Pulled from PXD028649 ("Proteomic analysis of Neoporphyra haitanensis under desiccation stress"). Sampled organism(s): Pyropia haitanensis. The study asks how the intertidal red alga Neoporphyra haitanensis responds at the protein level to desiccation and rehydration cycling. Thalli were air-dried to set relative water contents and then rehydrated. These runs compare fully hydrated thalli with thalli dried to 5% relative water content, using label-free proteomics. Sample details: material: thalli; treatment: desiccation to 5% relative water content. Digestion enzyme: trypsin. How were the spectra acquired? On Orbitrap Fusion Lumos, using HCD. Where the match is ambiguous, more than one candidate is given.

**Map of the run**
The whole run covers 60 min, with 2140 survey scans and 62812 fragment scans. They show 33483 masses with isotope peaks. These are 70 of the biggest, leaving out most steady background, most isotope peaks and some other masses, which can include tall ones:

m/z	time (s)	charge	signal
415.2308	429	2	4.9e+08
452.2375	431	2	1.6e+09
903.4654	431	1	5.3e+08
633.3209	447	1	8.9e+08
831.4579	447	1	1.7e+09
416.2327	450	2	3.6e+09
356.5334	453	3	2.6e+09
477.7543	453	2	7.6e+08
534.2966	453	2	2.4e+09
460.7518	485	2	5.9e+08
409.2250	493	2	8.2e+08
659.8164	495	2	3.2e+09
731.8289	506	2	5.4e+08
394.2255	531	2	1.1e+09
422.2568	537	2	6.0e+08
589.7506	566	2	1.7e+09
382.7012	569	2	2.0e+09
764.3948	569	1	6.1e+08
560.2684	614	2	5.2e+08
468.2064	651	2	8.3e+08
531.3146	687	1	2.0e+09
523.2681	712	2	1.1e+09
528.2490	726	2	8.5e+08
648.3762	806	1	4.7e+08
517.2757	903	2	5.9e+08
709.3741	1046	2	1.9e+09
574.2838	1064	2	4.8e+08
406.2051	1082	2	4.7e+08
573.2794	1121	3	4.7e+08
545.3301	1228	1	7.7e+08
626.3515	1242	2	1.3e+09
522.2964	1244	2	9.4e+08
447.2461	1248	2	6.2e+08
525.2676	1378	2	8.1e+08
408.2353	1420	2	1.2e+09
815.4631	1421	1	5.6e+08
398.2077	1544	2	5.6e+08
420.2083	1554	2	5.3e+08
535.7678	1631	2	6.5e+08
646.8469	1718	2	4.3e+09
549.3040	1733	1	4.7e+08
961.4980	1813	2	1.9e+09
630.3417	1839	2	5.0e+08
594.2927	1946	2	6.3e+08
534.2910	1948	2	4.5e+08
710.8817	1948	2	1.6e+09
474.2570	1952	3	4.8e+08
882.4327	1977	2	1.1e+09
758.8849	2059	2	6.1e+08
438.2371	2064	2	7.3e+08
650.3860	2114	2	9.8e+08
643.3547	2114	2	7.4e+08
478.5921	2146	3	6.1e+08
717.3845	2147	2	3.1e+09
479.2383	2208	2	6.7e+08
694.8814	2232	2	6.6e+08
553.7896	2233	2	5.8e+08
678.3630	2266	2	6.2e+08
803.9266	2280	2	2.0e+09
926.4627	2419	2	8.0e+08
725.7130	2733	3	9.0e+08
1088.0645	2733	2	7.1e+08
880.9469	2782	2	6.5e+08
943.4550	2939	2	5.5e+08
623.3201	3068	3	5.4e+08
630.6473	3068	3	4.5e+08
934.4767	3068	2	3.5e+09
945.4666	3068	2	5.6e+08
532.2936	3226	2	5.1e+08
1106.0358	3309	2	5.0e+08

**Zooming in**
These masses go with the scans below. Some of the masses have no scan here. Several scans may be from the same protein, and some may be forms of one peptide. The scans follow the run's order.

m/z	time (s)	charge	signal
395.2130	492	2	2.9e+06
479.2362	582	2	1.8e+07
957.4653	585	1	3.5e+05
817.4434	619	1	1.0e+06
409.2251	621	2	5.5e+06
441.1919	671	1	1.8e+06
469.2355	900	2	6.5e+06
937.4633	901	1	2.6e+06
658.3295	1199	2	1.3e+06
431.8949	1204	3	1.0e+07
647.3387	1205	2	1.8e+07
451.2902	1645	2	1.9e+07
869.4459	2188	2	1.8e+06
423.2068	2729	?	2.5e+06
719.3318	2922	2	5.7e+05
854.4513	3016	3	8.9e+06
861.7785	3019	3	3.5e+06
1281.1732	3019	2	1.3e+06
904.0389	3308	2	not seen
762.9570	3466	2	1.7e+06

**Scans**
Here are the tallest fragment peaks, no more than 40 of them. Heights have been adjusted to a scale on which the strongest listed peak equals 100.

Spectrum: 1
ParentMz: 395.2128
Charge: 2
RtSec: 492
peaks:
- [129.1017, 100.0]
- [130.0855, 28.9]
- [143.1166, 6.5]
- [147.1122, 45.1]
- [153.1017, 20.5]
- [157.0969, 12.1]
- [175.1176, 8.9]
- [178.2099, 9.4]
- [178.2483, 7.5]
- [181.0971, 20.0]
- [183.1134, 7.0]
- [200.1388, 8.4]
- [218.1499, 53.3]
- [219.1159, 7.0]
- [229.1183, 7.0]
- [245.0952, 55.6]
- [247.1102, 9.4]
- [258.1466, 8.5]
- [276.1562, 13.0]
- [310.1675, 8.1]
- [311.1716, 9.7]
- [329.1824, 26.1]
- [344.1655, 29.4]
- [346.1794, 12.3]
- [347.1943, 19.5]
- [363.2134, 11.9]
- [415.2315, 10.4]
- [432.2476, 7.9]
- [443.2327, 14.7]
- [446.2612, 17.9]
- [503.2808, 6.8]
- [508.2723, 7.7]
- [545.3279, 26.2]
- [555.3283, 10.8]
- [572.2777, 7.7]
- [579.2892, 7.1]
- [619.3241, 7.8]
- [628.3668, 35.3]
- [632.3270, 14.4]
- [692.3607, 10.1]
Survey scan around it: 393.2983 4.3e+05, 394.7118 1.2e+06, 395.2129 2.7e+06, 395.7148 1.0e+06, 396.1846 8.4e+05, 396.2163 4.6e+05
Peptide: PM[+15.9949]VVEAK
Certainty: 0.99
Close rivals: nothing close
From: Uncharacterized protein (I4F81_002856, A0ACC3BQU8, Pyropia yezoensis)
Identified fragments: 147.1122 y1; 218.1499 y2; 347.1943 y3; 446.2612 y4; 545.3279 y5; 692.3607 y6; 245.0952 b2; 344.1655 b3; 443.2327 b4; 572.2777 b5; 129.1017 y1-H2O; 130.0855 y1-NH3; 200.1388 y2-H2O; 329.1824 y3-H2O; 628.3668 y6-CH4SO; 181.0971 b2-CH4SO; 363.2134 precursor-CH4SO++; 219.1159 int(M[+15.9949]V-CO); 229.1183 int(VE); 247.1102 int(M[+15.9949]V); 346.1794 int(M[+15.9949]VV)

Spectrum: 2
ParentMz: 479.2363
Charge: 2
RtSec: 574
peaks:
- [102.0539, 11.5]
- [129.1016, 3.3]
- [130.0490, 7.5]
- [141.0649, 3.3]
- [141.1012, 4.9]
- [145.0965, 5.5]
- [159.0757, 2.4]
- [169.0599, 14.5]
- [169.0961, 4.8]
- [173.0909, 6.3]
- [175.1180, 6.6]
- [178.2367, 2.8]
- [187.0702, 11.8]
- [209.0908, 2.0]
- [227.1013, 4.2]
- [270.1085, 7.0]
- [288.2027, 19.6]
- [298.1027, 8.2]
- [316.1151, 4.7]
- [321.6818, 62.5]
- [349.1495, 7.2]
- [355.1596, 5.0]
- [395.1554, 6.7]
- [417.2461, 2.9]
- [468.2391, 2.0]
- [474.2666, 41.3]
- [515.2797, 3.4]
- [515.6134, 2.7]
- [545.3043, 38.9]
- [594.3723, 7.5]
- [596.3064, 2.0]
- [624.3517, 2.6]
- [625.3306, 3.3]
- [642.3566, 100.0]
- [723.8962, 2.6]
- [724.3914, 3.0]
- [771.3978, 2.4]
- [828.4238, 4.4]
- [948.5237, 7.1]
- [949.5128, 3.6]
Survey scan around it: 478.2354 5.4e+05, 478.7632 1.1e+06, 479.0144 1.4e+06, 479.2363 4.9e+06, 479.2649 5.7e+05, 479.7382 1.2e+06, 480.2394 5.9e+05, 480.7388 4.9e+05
Peptide: EGEPAGEIR
Certainty: 0.99
Close rivals: nothing close
From: Uncharacterized protein (I4F81_010554, A0ACC3CD92, Pyropia yezoensis)
Identified fragments: 175.1180 y1; 288.2027 y2; 417.2461 y3; 474.2666 y4; 545.3043 y5; 642.3566 y6; 321.6818 y6++; 771.3978 y7; 828.4238 y8; 187.0702 b2; 316.1151 b3; 624.3517 y6-H2O; 625.3306 y6-NH3; 169.0599 b2-H2O; 298.1027 b3-H2O; 395.1554 b4-H2O; 102.0539 a1; 159.0757 a2; 141.1012 int(PA-CO); 169.0961 int(PA); 209.0908 int(EP-H2O); 227.1013 int(EP); 355.1596 int(GEPA)

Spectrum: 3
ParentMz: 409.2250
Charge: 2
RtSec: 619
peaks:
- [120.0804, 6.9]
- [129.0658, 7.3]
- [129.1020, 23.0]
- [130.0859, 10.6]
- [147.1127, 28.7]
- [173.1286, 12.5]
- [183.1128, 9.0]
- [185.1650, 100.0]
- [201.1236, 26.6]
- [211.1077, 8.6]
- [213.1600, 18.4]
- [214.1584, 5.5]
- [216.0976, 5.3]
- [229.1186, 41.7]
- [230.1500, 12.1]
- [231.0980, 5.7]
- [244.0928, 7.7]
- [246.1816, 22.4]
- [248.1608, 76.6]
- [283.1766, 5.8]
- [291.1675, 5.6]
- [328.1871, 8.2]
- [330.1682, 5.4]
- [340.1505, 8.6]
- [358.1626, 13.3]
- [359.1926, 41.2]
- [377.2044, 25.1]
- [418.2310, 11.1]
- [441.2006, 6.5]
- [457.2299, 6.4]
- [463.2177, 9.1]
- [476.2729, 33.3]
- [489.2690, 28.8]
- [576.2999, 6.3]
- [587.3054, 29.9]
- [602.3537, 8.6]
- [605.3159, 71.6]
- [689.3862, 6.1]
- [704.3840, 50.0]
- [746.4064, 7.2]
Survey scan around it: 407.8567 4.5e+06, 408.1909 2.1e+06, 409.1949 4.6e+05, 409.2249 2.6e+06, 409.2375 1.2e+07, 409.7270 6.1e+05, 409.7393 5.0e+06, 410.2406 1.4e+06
Peptide: AGSLAGDVK
Certainty: 0.99
Close rivals: nothing close
From: Uncharacterized protein (I4F81_002856, A0ACC3BQU8, Pyropia yezoensis)
Identified fragments: 147.1127 y1; 246.1816 y2; 418.2310 y4; 489.2690 y5; 602.3537 y6; 689.3862 y7; 746.4064 y8; 129.0658 b2; 216.0976 b3; 129.1020 y1-H2O; 130.0859 y1-NH3

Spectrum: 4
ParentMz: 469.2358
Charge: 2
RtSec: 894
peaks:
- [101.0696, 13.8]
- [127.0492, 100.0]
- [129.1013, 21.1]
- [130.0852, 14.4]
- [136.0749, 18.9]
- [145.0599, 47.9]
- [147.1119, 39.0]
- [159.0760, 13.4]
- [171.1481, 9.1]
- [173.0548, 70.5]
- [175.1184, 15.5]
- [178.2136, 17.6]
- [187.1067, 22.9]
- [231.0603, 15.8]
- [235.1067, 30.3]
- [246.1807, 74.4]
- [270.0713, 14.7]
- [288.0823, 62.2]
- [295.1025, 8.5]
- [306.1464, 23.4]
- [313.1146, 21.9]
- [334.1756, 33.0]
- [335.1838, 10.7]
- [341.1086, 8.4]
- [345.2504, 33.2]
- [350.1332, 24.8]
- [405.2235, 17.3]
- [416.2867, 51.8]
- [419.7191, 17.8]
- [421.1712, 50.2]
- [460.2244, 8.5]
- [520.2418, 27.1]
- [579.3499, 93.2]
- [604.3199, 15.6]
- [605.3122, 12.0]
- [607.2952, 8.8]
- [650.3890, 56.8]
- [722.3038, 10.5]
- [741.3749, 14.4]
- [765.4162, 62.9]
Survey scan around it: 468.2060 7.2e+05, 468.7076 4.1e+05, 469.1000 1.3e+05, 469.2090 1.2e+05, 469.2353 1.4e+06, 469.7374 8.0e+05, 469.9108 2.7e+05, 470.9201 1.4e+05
Peptide: GDDAYAVVK
Certainty: 0.99
Close rivals: nothing close
From: Uncharacterized protein (I4F81_010554, A0ACC3CD92, Pyropia yezoensis)
Identified fragments: 147.1119 y1; 246.1807 y2; 345.2504 y3; 416.2867 y4; 579.3499 y5; 650.3890 y6; 765.4162 y7; 173.0548 b2; 288.0823 b3; 129.1013 y1-H2O; 130.0852 y1-NH3; 270.0713 b3-H2O; 341.1086 b4-H2O; 145.0599 a2; 460.2244 precursor-H2O++; 231.0603 int(DD); 235.1067 int(AY); 306.1464 int(AYA); 334.1756 int(YAV); 350.1332 int(DAY); 421.1712 int(DAYA); 136.0749 immonium Y

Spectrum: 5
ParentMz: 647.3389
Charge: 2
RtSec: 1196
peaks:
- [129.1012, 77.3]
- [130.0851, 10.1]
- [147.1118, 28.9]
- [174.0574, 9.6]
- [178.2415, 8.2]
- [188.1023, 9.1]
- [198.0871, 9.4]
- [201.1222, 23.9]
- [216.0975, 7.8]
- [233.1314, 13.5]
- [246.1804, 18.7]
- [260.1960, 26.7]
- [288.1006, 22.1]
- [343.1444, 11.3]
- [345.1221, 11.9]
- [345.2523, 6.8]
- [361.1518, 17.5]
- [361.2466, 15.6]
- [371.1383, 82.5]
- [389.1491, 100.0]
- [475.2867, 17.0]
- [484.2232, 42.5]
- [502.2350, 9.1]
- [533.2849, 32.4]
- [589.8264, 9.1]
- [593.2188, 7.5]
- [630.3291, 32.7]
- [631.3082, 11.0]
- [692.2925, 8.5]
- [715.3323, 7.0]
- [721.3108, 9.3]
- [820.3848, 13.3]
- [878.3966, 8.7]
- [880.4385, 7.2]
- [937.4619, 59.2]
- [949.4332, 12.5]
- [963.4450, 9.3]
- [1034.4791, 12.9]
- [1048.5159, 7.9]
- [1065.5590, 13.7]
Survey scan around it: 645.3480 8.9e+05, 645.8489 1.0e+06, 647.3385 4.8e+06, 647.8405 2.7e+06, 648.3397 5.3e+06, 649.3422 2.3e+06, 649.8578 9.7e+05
Compared with scan 4, this peptide measures about 356.21 Da heavier. The peaks in common include scan 4's y1, y2 and y3.
Peptide: DLKGDDAYAVVK
Certainty: 0.99
Close rivals: nothing close
From: Uncharacterized protein (I4F81_010554, A0ACC3CD92, Pyropia yezoensis)
Identified fragments: 147.1118 y1; 246.1804 y2; 345.2523 y3; 880.4385 y8; 937.4619 y9; 1065.5590 y10; 533.2849 y10++; 589.8264 y11++; 715.3323 b7; 878.3966 b8; 949.4332 b9; 129.1012 y1-H2O; 130.0851 y1-NH3; 1048.5159 y10-NH3; 201.1222 a2

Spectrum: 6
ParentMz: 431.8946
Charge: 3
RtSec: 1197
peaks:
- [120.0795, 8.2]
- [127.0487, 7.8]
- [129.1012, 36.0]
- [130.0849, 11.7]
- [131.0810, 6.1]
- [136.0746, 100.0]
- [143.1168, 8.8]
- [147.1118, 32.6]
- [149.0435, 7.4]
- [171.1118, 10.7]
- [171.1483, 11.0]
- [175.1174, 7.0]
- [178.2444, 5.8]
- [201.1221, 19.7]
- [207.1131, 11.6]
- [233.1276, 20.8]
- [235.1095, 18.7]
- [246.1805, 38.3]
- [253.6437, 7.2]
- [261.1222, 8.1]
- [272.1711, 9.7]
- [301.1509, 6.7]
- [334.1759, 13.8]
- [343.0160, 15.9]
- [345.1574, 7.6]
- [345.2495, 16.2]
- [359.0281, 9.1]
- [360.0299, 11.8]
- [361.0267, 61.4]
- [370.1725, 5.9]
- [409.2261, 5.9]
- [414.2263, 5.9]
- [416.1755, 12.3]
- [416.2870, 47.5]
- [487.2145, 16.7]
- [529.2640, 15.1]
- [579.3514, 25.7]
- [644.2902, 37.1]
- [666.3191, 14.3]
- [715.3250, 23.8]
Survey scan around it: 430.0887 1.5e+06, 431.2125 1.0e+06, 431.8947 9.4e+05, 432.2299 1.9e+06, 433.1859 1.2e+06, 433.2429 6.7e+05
Same neutral mass as scan 5, at another charge and at about the same time. Recurring here: that scan's b7, y1, y2 and y3.
Peptide: DLKGDDAYAVVK
Certainty: 0.99
Close rivals: nothing close
From: Uncharacterized protein (I4F81_010554, A0ACC3CD92, Pyropia yezoensis)
Identified fragments: 147.1118 y1; 246.1805 y2; 345.2495 y3; 416.2870 y4; 579.3514 y5; 529.2640 b5; 644.2902 b6; 715.3250 b7; 129.1012 y1-H2O; 130.0849 y1-NH3; 201.1221 a2; 143.1168 int(AV-CO); 171.1118 int(AV); 207.1131 int(AY-CO); 235.1095 int(AY); 301.1509 int(KGD); 334.1759 int(YAV); 416.1755 int(KGDD); 136.0746 immonium Y

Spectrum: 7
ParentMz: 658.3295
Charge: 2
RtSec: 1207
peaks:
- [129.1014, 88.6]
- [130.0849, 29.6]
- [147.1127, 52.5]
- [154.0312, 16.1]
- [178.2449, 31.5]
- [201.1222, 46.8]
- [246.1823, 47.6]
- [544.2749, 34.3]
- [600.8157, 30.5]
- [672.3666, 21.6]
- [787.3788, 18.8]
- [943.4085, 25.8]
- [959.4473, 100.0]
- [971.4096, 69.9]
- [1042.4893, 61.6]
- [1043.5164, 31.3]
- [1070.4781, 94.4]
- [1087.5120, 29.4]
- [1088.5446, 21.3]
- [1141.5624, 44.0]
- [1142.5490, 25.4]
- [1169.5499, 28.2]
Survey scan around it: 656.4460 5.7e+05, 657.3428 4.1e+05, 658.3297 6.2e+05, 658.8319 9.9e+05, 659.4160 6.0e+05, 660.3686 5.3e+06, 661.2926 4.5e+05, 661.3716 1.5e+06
Against scan 5, this peptide measures about 21.98 Da heavier. The peaks in common include that scan's y1 and y2. Shifted by that mass, divided by the ion's charge: that scan's b9 to 971.4096, y9 to 959.4473, y10++ to 544.2749, y11++ to 600.8157.
Peptide: DLKGDDAYAVVK, carrying a sodium ion in place of a proton (+21.982 Da) at an undetermined site
Certainty: 0.90
Close rivals: nothing close
From: Uncharacterized protein (I4F81_010554, A0ACC3CD92, Pyropia yezoensis)
Identified fragments: 147.1127 y1; 246.1823 y2; 959.4473 y9; 544.2749 y10++; 600.8157 y11++; 971.4096 b9; 1070.4781 b10; 1169.5499 b11; 129.1014 y1-H2O; 130.0849 y1-NH3; 201.1222 a2; 1042.4893 a10

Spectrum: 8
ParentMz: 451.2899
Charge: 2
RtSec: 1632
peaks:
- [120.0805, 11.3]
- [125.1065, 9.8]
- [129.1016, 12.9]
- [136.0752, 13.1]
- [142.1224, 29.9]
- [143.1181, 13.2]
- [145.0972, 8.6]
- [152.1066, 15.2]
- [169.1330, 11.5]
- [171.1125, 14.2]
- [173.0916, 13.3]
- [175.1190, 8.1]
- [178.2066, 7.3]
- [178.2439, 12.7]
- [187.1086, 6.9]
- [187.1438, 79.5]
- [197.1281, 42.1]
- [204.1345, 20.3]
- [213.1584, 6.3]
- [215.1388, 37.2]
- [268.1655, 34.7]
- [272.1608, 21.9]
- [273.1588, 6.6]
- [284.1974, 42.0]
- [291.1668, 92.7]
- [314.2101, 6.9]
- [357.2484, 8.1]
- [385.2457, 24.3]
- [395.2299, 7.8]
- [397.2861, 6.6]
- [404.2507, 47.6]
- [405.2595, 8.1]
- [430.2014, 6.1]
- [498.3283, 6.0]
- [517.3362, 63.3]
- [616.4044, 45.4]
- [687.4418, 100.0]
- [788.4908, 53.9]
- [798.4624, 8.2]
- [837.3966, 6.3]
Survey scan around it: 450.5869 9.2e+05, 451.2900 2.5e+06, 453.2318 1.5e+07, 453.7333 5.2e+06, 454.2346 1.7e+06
Peptide: LTAVLISGK
Certainty: 0.99
Close rivals: nothing close
From: Uncharacterized protein (I4F81_010554, A0ACC3CD92, Pyropia yezoensis)
Identified fragments: 204.1345 y2; 291.1668 y3; 404.2507 y4; 517.3362 y5; 616.4044 y6; 687.4418 y7; 788.4908 y8; 215.1388 b2; 385.2457 b4; 498.3283 b5; 129.1016 y1-H2O; 187.1086 y2-NH3; 273.1588 y3-H2O; 197.1281 b2-H2O; 268.1655 b3-H2O; 187.1438 a2; 357.2484 a4; 143.1181 int(AV-CO); 145.0972 int(TA-CO); 171.1125 int(AV); 173.0916 int(TA); 213.1584 int(VL); 272.1608 int(TAV); 284.1974 int(AVL); 314.2101 int(LIS)

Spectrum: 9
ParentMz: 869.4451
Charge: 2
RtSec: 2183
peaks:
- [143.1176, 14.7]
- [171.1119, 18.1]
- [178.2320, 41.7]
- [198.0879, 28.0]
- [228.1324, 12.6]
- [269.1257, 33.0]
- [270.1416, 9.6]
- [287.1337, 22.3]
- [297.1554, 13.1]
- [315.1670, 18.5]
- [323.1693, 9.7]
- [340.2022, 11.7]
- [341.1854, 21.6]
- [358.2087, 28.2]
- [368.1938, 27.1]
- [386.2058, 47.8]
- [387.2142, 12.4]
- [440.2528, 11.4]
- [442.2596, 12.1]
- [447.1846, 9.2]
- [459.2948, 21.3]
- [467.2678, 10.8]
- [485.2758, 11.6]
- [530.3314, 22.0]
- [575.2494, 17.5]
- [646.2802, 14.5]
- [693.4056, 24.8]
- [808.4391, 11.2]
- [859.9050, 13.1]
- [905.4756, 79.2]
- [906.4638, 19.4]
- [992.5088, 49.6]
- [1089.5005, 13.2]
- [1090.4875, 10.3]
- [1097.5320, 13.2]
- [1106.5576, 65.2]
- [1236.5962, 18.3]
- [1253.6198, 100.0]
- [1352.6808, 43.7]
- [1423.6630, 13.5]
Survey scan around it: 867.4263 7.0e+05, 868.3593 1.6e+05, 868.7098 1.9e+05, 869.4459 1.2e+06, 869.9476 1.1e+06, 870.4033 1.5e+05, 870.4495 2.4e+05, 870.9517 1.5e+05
Peptide: VAGSAVFNSPDYAQAIK
Certainty: 0.99
Close rivals: nothing close
From: Uncharacterized protein (I4F81_005787, A0ACC3BZE2, Pyropia yezoensis)
Identified fragments: 459.2948 y4; 530.3314 y5; 693.4056 y6; 905.4756 y8; 992.5088 y9; 1106.5576 y10; 1253.6198 y11; 1352.6808 y12; 171.1119 b2; 228.1324 b3; 315.1670 b4; 386.2058 b5; 485.2758 b6; 442.2596 y4-NH3; 1236.5962 y11-NH3; 297.1554 b4-H2O; 368.1938 b5-H2O; 467.2678 b6-H2O; 143.1176 a2; 358.2087 a5; 287.1337 int(AGSA); 575.2494 int(PDYAQ)

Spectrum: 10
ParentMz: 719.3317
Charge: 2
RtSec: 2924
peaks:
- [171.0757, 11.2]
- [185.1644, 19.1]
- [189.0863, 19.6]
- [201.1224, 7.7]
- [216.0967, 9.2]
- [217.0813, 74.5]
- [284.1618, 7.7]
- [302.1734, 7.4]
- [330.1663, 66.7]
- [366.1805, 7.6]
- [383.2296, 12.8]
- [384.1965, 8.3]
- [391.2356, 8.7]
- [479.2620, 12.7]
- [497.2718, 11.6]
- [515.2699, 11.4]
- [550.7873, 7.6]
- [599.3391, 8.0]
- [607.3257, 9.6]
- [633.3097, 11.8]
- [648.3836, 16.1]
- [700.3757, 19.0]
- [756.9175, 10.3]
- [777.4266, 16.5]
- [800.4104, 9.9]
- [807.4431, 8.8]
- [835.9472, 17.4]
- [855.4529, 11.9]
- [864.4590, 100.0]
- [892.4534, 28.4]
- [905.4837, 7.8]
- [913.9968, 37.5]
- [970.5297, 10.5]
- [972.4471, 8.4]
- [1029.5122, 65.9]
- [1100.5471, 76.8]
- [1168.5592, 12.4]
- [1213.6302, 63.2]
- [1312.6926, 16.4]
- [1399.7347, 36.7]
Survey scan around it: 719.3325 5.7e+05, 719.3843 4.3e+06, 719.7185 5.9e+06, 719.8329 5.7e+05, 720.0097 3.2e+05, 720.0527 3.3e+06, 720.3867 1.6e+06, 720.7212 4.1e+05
Peptide: DGPPDLEEYFAGK
Certainty: 0.60
Close rivals: something unlisted 0.40
From: Uncharacterized protein (I4F81_000842, A0ACC3BL63, Pyropia yezoensis), if the peptide is right
Identified fragments: 1168.5592 y10; 633.3097 y11++

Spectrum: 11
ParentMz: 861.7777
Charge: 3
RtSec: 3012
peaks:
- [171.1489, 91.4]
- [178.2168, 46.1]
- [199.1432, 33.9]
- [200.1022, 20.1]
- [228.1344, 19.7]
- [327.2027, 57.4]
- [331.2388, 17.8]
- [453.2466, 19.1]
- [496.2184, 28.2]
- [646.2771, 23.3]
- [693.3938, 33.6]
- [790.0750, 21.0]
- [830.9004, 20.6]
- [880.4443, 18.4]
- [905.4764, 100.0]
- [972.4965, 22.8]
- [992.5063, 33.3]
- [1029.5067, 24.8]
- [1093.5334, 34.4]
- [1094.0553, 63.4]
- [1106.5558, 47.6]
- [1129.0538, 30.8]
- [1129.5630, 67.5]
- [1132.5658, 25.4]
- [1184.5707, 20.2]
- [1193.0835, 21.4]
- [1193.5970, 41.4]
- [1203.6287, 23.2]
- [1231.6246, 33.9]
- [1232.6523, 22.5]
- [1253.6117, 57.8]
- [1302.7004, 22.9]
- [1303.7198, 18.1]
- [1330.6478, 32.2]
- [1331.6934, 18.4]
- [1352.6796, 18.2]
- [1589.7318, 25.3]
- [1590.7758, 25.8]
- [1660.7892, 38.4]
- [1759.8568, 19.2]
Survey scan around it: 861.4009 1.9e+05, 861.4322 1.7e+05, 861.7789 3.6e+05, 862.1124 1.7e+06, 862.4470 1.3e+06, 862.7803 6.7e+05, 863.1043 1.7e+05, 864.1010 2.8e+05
Peptide: no peptide assigned

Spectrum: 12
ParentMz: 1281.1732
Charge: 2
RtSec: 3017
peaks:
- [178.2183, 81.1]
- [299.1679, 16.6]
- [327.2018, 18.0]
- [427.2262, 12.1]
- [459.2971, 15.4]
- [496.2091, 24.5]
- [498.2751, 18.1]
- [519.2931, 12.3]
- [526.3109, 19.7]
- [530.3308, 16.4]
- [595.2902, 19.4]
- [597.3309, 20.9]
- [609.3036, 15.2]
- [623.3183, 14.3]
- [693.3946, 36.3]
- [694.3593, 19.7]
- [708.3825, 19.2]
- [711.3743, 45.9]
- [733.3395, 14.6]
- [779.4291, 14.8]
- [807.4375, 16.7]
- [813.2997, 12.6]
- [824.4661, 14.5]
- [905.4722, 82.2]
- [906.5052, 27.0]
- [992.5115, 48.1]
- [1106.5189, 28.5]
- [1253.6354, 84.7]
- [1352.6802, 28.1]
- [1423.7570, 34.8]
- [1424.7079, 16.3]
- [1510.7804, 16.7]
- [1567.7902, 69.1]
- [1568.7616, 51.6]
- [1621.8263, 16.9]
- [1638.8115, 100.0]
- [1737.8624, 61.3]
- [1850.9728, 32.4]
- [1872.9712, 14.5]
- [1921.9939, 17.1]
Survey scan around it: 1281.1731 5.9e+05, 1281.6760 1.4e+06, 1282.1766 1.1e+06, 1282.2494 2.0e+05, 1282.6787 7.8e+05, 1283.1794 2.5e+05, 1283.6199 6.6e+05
Compared with scan 9, the neutral mass is about 823.46 Da heavier. The peaks in common include scan 9's y4, y5, y6, y8, y9, y11 and y12.
Peptide: VVQAGANALVAGSAVFNSPDYAQAIK
Certainty: 0.99
Close rivals: nothing close
From: Uncharacterized protein (I4F81_005787, A0ACC3BZE2, Pyropia yezoensis)
Identified fragments: 459.2971 y4; 530.3308 y5; 693.3946 y6; 905.4722 y8; 992.5115 y9; 1253.6354 y11; 1352.6802 y12; 1510.7804 y14; 1567.7902 y15; 1638.8115 y16; 1737.8624 y17; 1850.9728 y18; 1921.9939 y19; 327.2018 b3; 711.3743 b8; 824.4661 b9; 623.3183 b7-NH3; 694.3593 b8-NH3; 807.4375 b9-NH3; 906.5052 b10-NH3

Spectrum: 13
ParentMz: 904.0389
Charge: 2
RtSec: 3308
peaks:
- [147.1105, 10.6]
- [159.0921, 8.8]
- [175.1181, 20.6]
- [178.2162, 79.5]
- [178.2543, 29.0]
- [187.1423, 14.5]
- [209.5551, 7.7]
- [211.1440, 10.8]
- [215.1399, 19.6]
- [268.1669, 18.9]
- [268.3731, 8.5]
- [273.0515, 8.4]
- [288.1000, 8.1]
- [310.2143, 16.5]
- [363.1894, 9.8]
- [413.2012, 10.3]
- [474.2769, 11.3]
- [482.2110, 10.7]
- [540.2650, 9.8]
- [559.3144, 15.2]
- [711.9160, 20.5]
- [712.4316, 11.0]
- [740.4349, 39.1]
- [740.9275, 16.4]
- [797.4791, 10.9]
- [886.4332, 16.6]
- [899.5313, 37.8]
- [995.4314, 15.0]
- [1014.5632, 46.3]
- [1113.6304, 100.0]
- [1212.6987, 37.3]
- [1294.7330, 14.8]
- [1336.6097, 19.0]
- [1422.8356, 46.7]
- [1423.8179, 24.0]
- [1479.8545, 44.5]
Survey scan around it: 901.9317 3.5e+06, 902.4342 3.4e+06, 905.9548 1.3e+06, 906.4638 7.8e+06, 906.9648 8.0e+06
Peptide: ITIGPLVVDALRPVTDK
Certainty: 0.99
Close rivals: nothing close
From: Uncharacterized protein (I4F81_005787, A0ACC3BZE2, Pyropia yezoensis)
Identified fragments: 147.1105 y1; 363.1894 y3; 559.3144 y5; 899.5313 y8; 1014.5632 y9; 1113.6304 y10; 1212.6987 y11; 1422.8356 y13; 711.9160 y13++; 1479.8545 y14; 740.4349 y14++; 215.1399 b2; 310.2143 b3-H2O; 187.1423 a2; 211.1440 int(PL); 268.1669 int(IGP); 413.2012 int(PVTD)

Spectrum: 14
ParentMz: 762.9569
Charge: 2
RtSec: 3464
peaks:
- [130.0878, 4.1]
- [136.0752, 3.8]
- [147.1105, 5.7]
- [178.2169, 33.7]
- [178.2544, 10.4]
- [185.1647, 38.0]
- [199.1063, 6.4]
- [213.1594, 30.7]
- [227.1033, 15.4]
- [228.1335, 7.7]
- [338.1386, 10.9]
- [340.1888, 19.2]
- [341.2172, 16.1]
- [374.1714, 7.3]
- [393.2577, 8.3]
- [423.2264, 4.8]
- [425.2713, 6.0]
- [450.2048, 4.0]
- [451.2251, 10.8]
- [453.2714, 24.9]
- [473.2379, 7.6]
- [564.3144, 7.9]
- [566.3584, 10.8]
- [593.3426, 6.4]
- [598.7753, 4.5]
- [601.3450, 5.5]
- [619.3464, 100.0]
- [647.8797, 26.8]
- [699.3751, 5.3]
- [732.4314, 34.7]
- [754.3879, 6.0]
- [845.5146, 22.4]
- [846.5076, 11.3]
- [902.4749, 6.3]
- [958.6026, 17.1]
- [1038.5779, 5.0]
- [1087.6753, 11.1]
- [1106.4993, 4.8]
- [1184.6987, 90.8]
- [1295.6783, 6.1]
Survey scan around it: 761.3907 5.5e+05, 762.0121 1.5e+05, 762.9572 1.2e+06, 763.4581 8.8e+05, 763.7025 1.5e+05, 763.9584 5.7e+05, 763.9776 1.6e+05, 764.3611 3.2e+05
Peptide: IVQPELLIPDFIK
Certainty: 0.99
Close rivals: nothing close
From: Uncharacterized protein (I4F81_005787, A0ACC3BZE2, Pyropia yezoensis)
Identified fragments: 147.1105 y1; 619.3464 y5; 732.4314 y6; 845.5146 y7; 958.6026 y8; 1184.6987 y10; 213.1594 b2; 341.2172 b3; 130.0878 y1-NH3; 601.3450 y5-H2O; 647.8797 y11-H2O++; 185.1647 a2; 199.1063 int(PE-CO); 227.1033 int(PE); 228.1335 int(VQ); 340.1888 int(PEL); 453.2714 int(PELL); 473.2379 int(IPDF); 566.3584 int(PELLI)

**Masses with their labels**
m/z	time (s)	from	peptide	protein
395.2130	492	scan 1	PM[+15.9949]VVEAK	Uncharacterized protein (A0ACC3BQU8)
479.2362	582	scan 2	EGEPAGEIR	Uncharacterized protein (A0ACC3CD92)
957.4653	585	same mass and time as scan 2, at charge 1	EGEPAGEIR	Uncharacterized protein (A0ACC3CD92)
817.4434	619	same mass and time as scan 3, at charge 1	AGSLAGDVK	Uncharacterized protein (A0ACC3BQU8)
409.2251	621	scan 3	AGSLAGDVK	Uncharacterized protein (A0ACC3BQU8)
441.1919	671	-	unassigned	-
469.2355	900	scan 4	GDDAYAVVK	Uncharacterized protein (A0ACC3CD92)
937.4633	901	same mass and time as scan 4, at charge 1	GDDAYAVVK	Uncharacterized protein (A0ACC3CD92)
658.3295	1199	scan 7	DLKGDDAYAVVK with a sodium ion in place of a proton (+21.982 Da) (unlocalised)	Uncharacterized protein (A0ACC3CD92)
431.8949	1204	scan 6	DLKGDDAYAVVK	Uncharacterized protein (A0ACC3CD92)
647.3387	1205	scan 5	DLKGDDAYAVVK	Uncharacterized protein (A0ACC3CD92)
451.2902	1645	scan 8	LTAVLISGK	Uncharacterized protein (A0ACC3CD92)
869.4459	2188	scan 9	VAGSAVFNSPDYAQAIK	Uncharacterized protein (A0ACC3BZE2)
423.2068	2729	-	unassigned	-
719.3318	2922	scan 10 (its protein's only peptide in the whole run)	DGPPDLEEYFAGK (uncertain)	Uncharacterized protein (A0ACC3BL63), if the peptide is right (rests on one peptide)
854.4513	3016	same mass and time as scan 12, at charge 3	VVQAGANALVAGSAVFNSPDYAQAIK	Uncharacterized protein (A0ACC3BZE2)
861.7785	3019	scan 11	unassigned	-
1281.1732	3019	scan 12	VVQAGANALVAGSAVFNSPDYAQAIK	Uncharacterized protein (A0ACC3BZE2)
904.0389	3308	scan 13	ITIGPLVVDALRPVTDK	Uncharacterized protein (A0ACC3BZE2)
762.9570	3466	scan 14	IVQPELLIPDFIK	Uncharacterized protein (A0ACC3BZE2)

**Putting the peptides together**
- Scans 1 and 3: 2 peptides of Uncharacterized protein (I4F81_002856, A0ACC3BQU8, Pyropia yezoensis). These scans cover residues 62-70 and 99-105 of its 134 residues.
- Scans 2, 4, 5, 6, 7 and 8: 4 peptides of Uncharacterized protein (I4F81_010554, A0ACC3CD92, Pyropia yezoensis). These scans cover residues 5-25 and 99-107 of its 133 residues.
- Scans 9, 12, 13 and 14: 4 peptides of Uncharacterized protein (I4F81_005787, A0ACC3BZE2, Pyropia yezoensis). These scans cover residues 94-110, 118-130 and 238-263 of its 274 residues.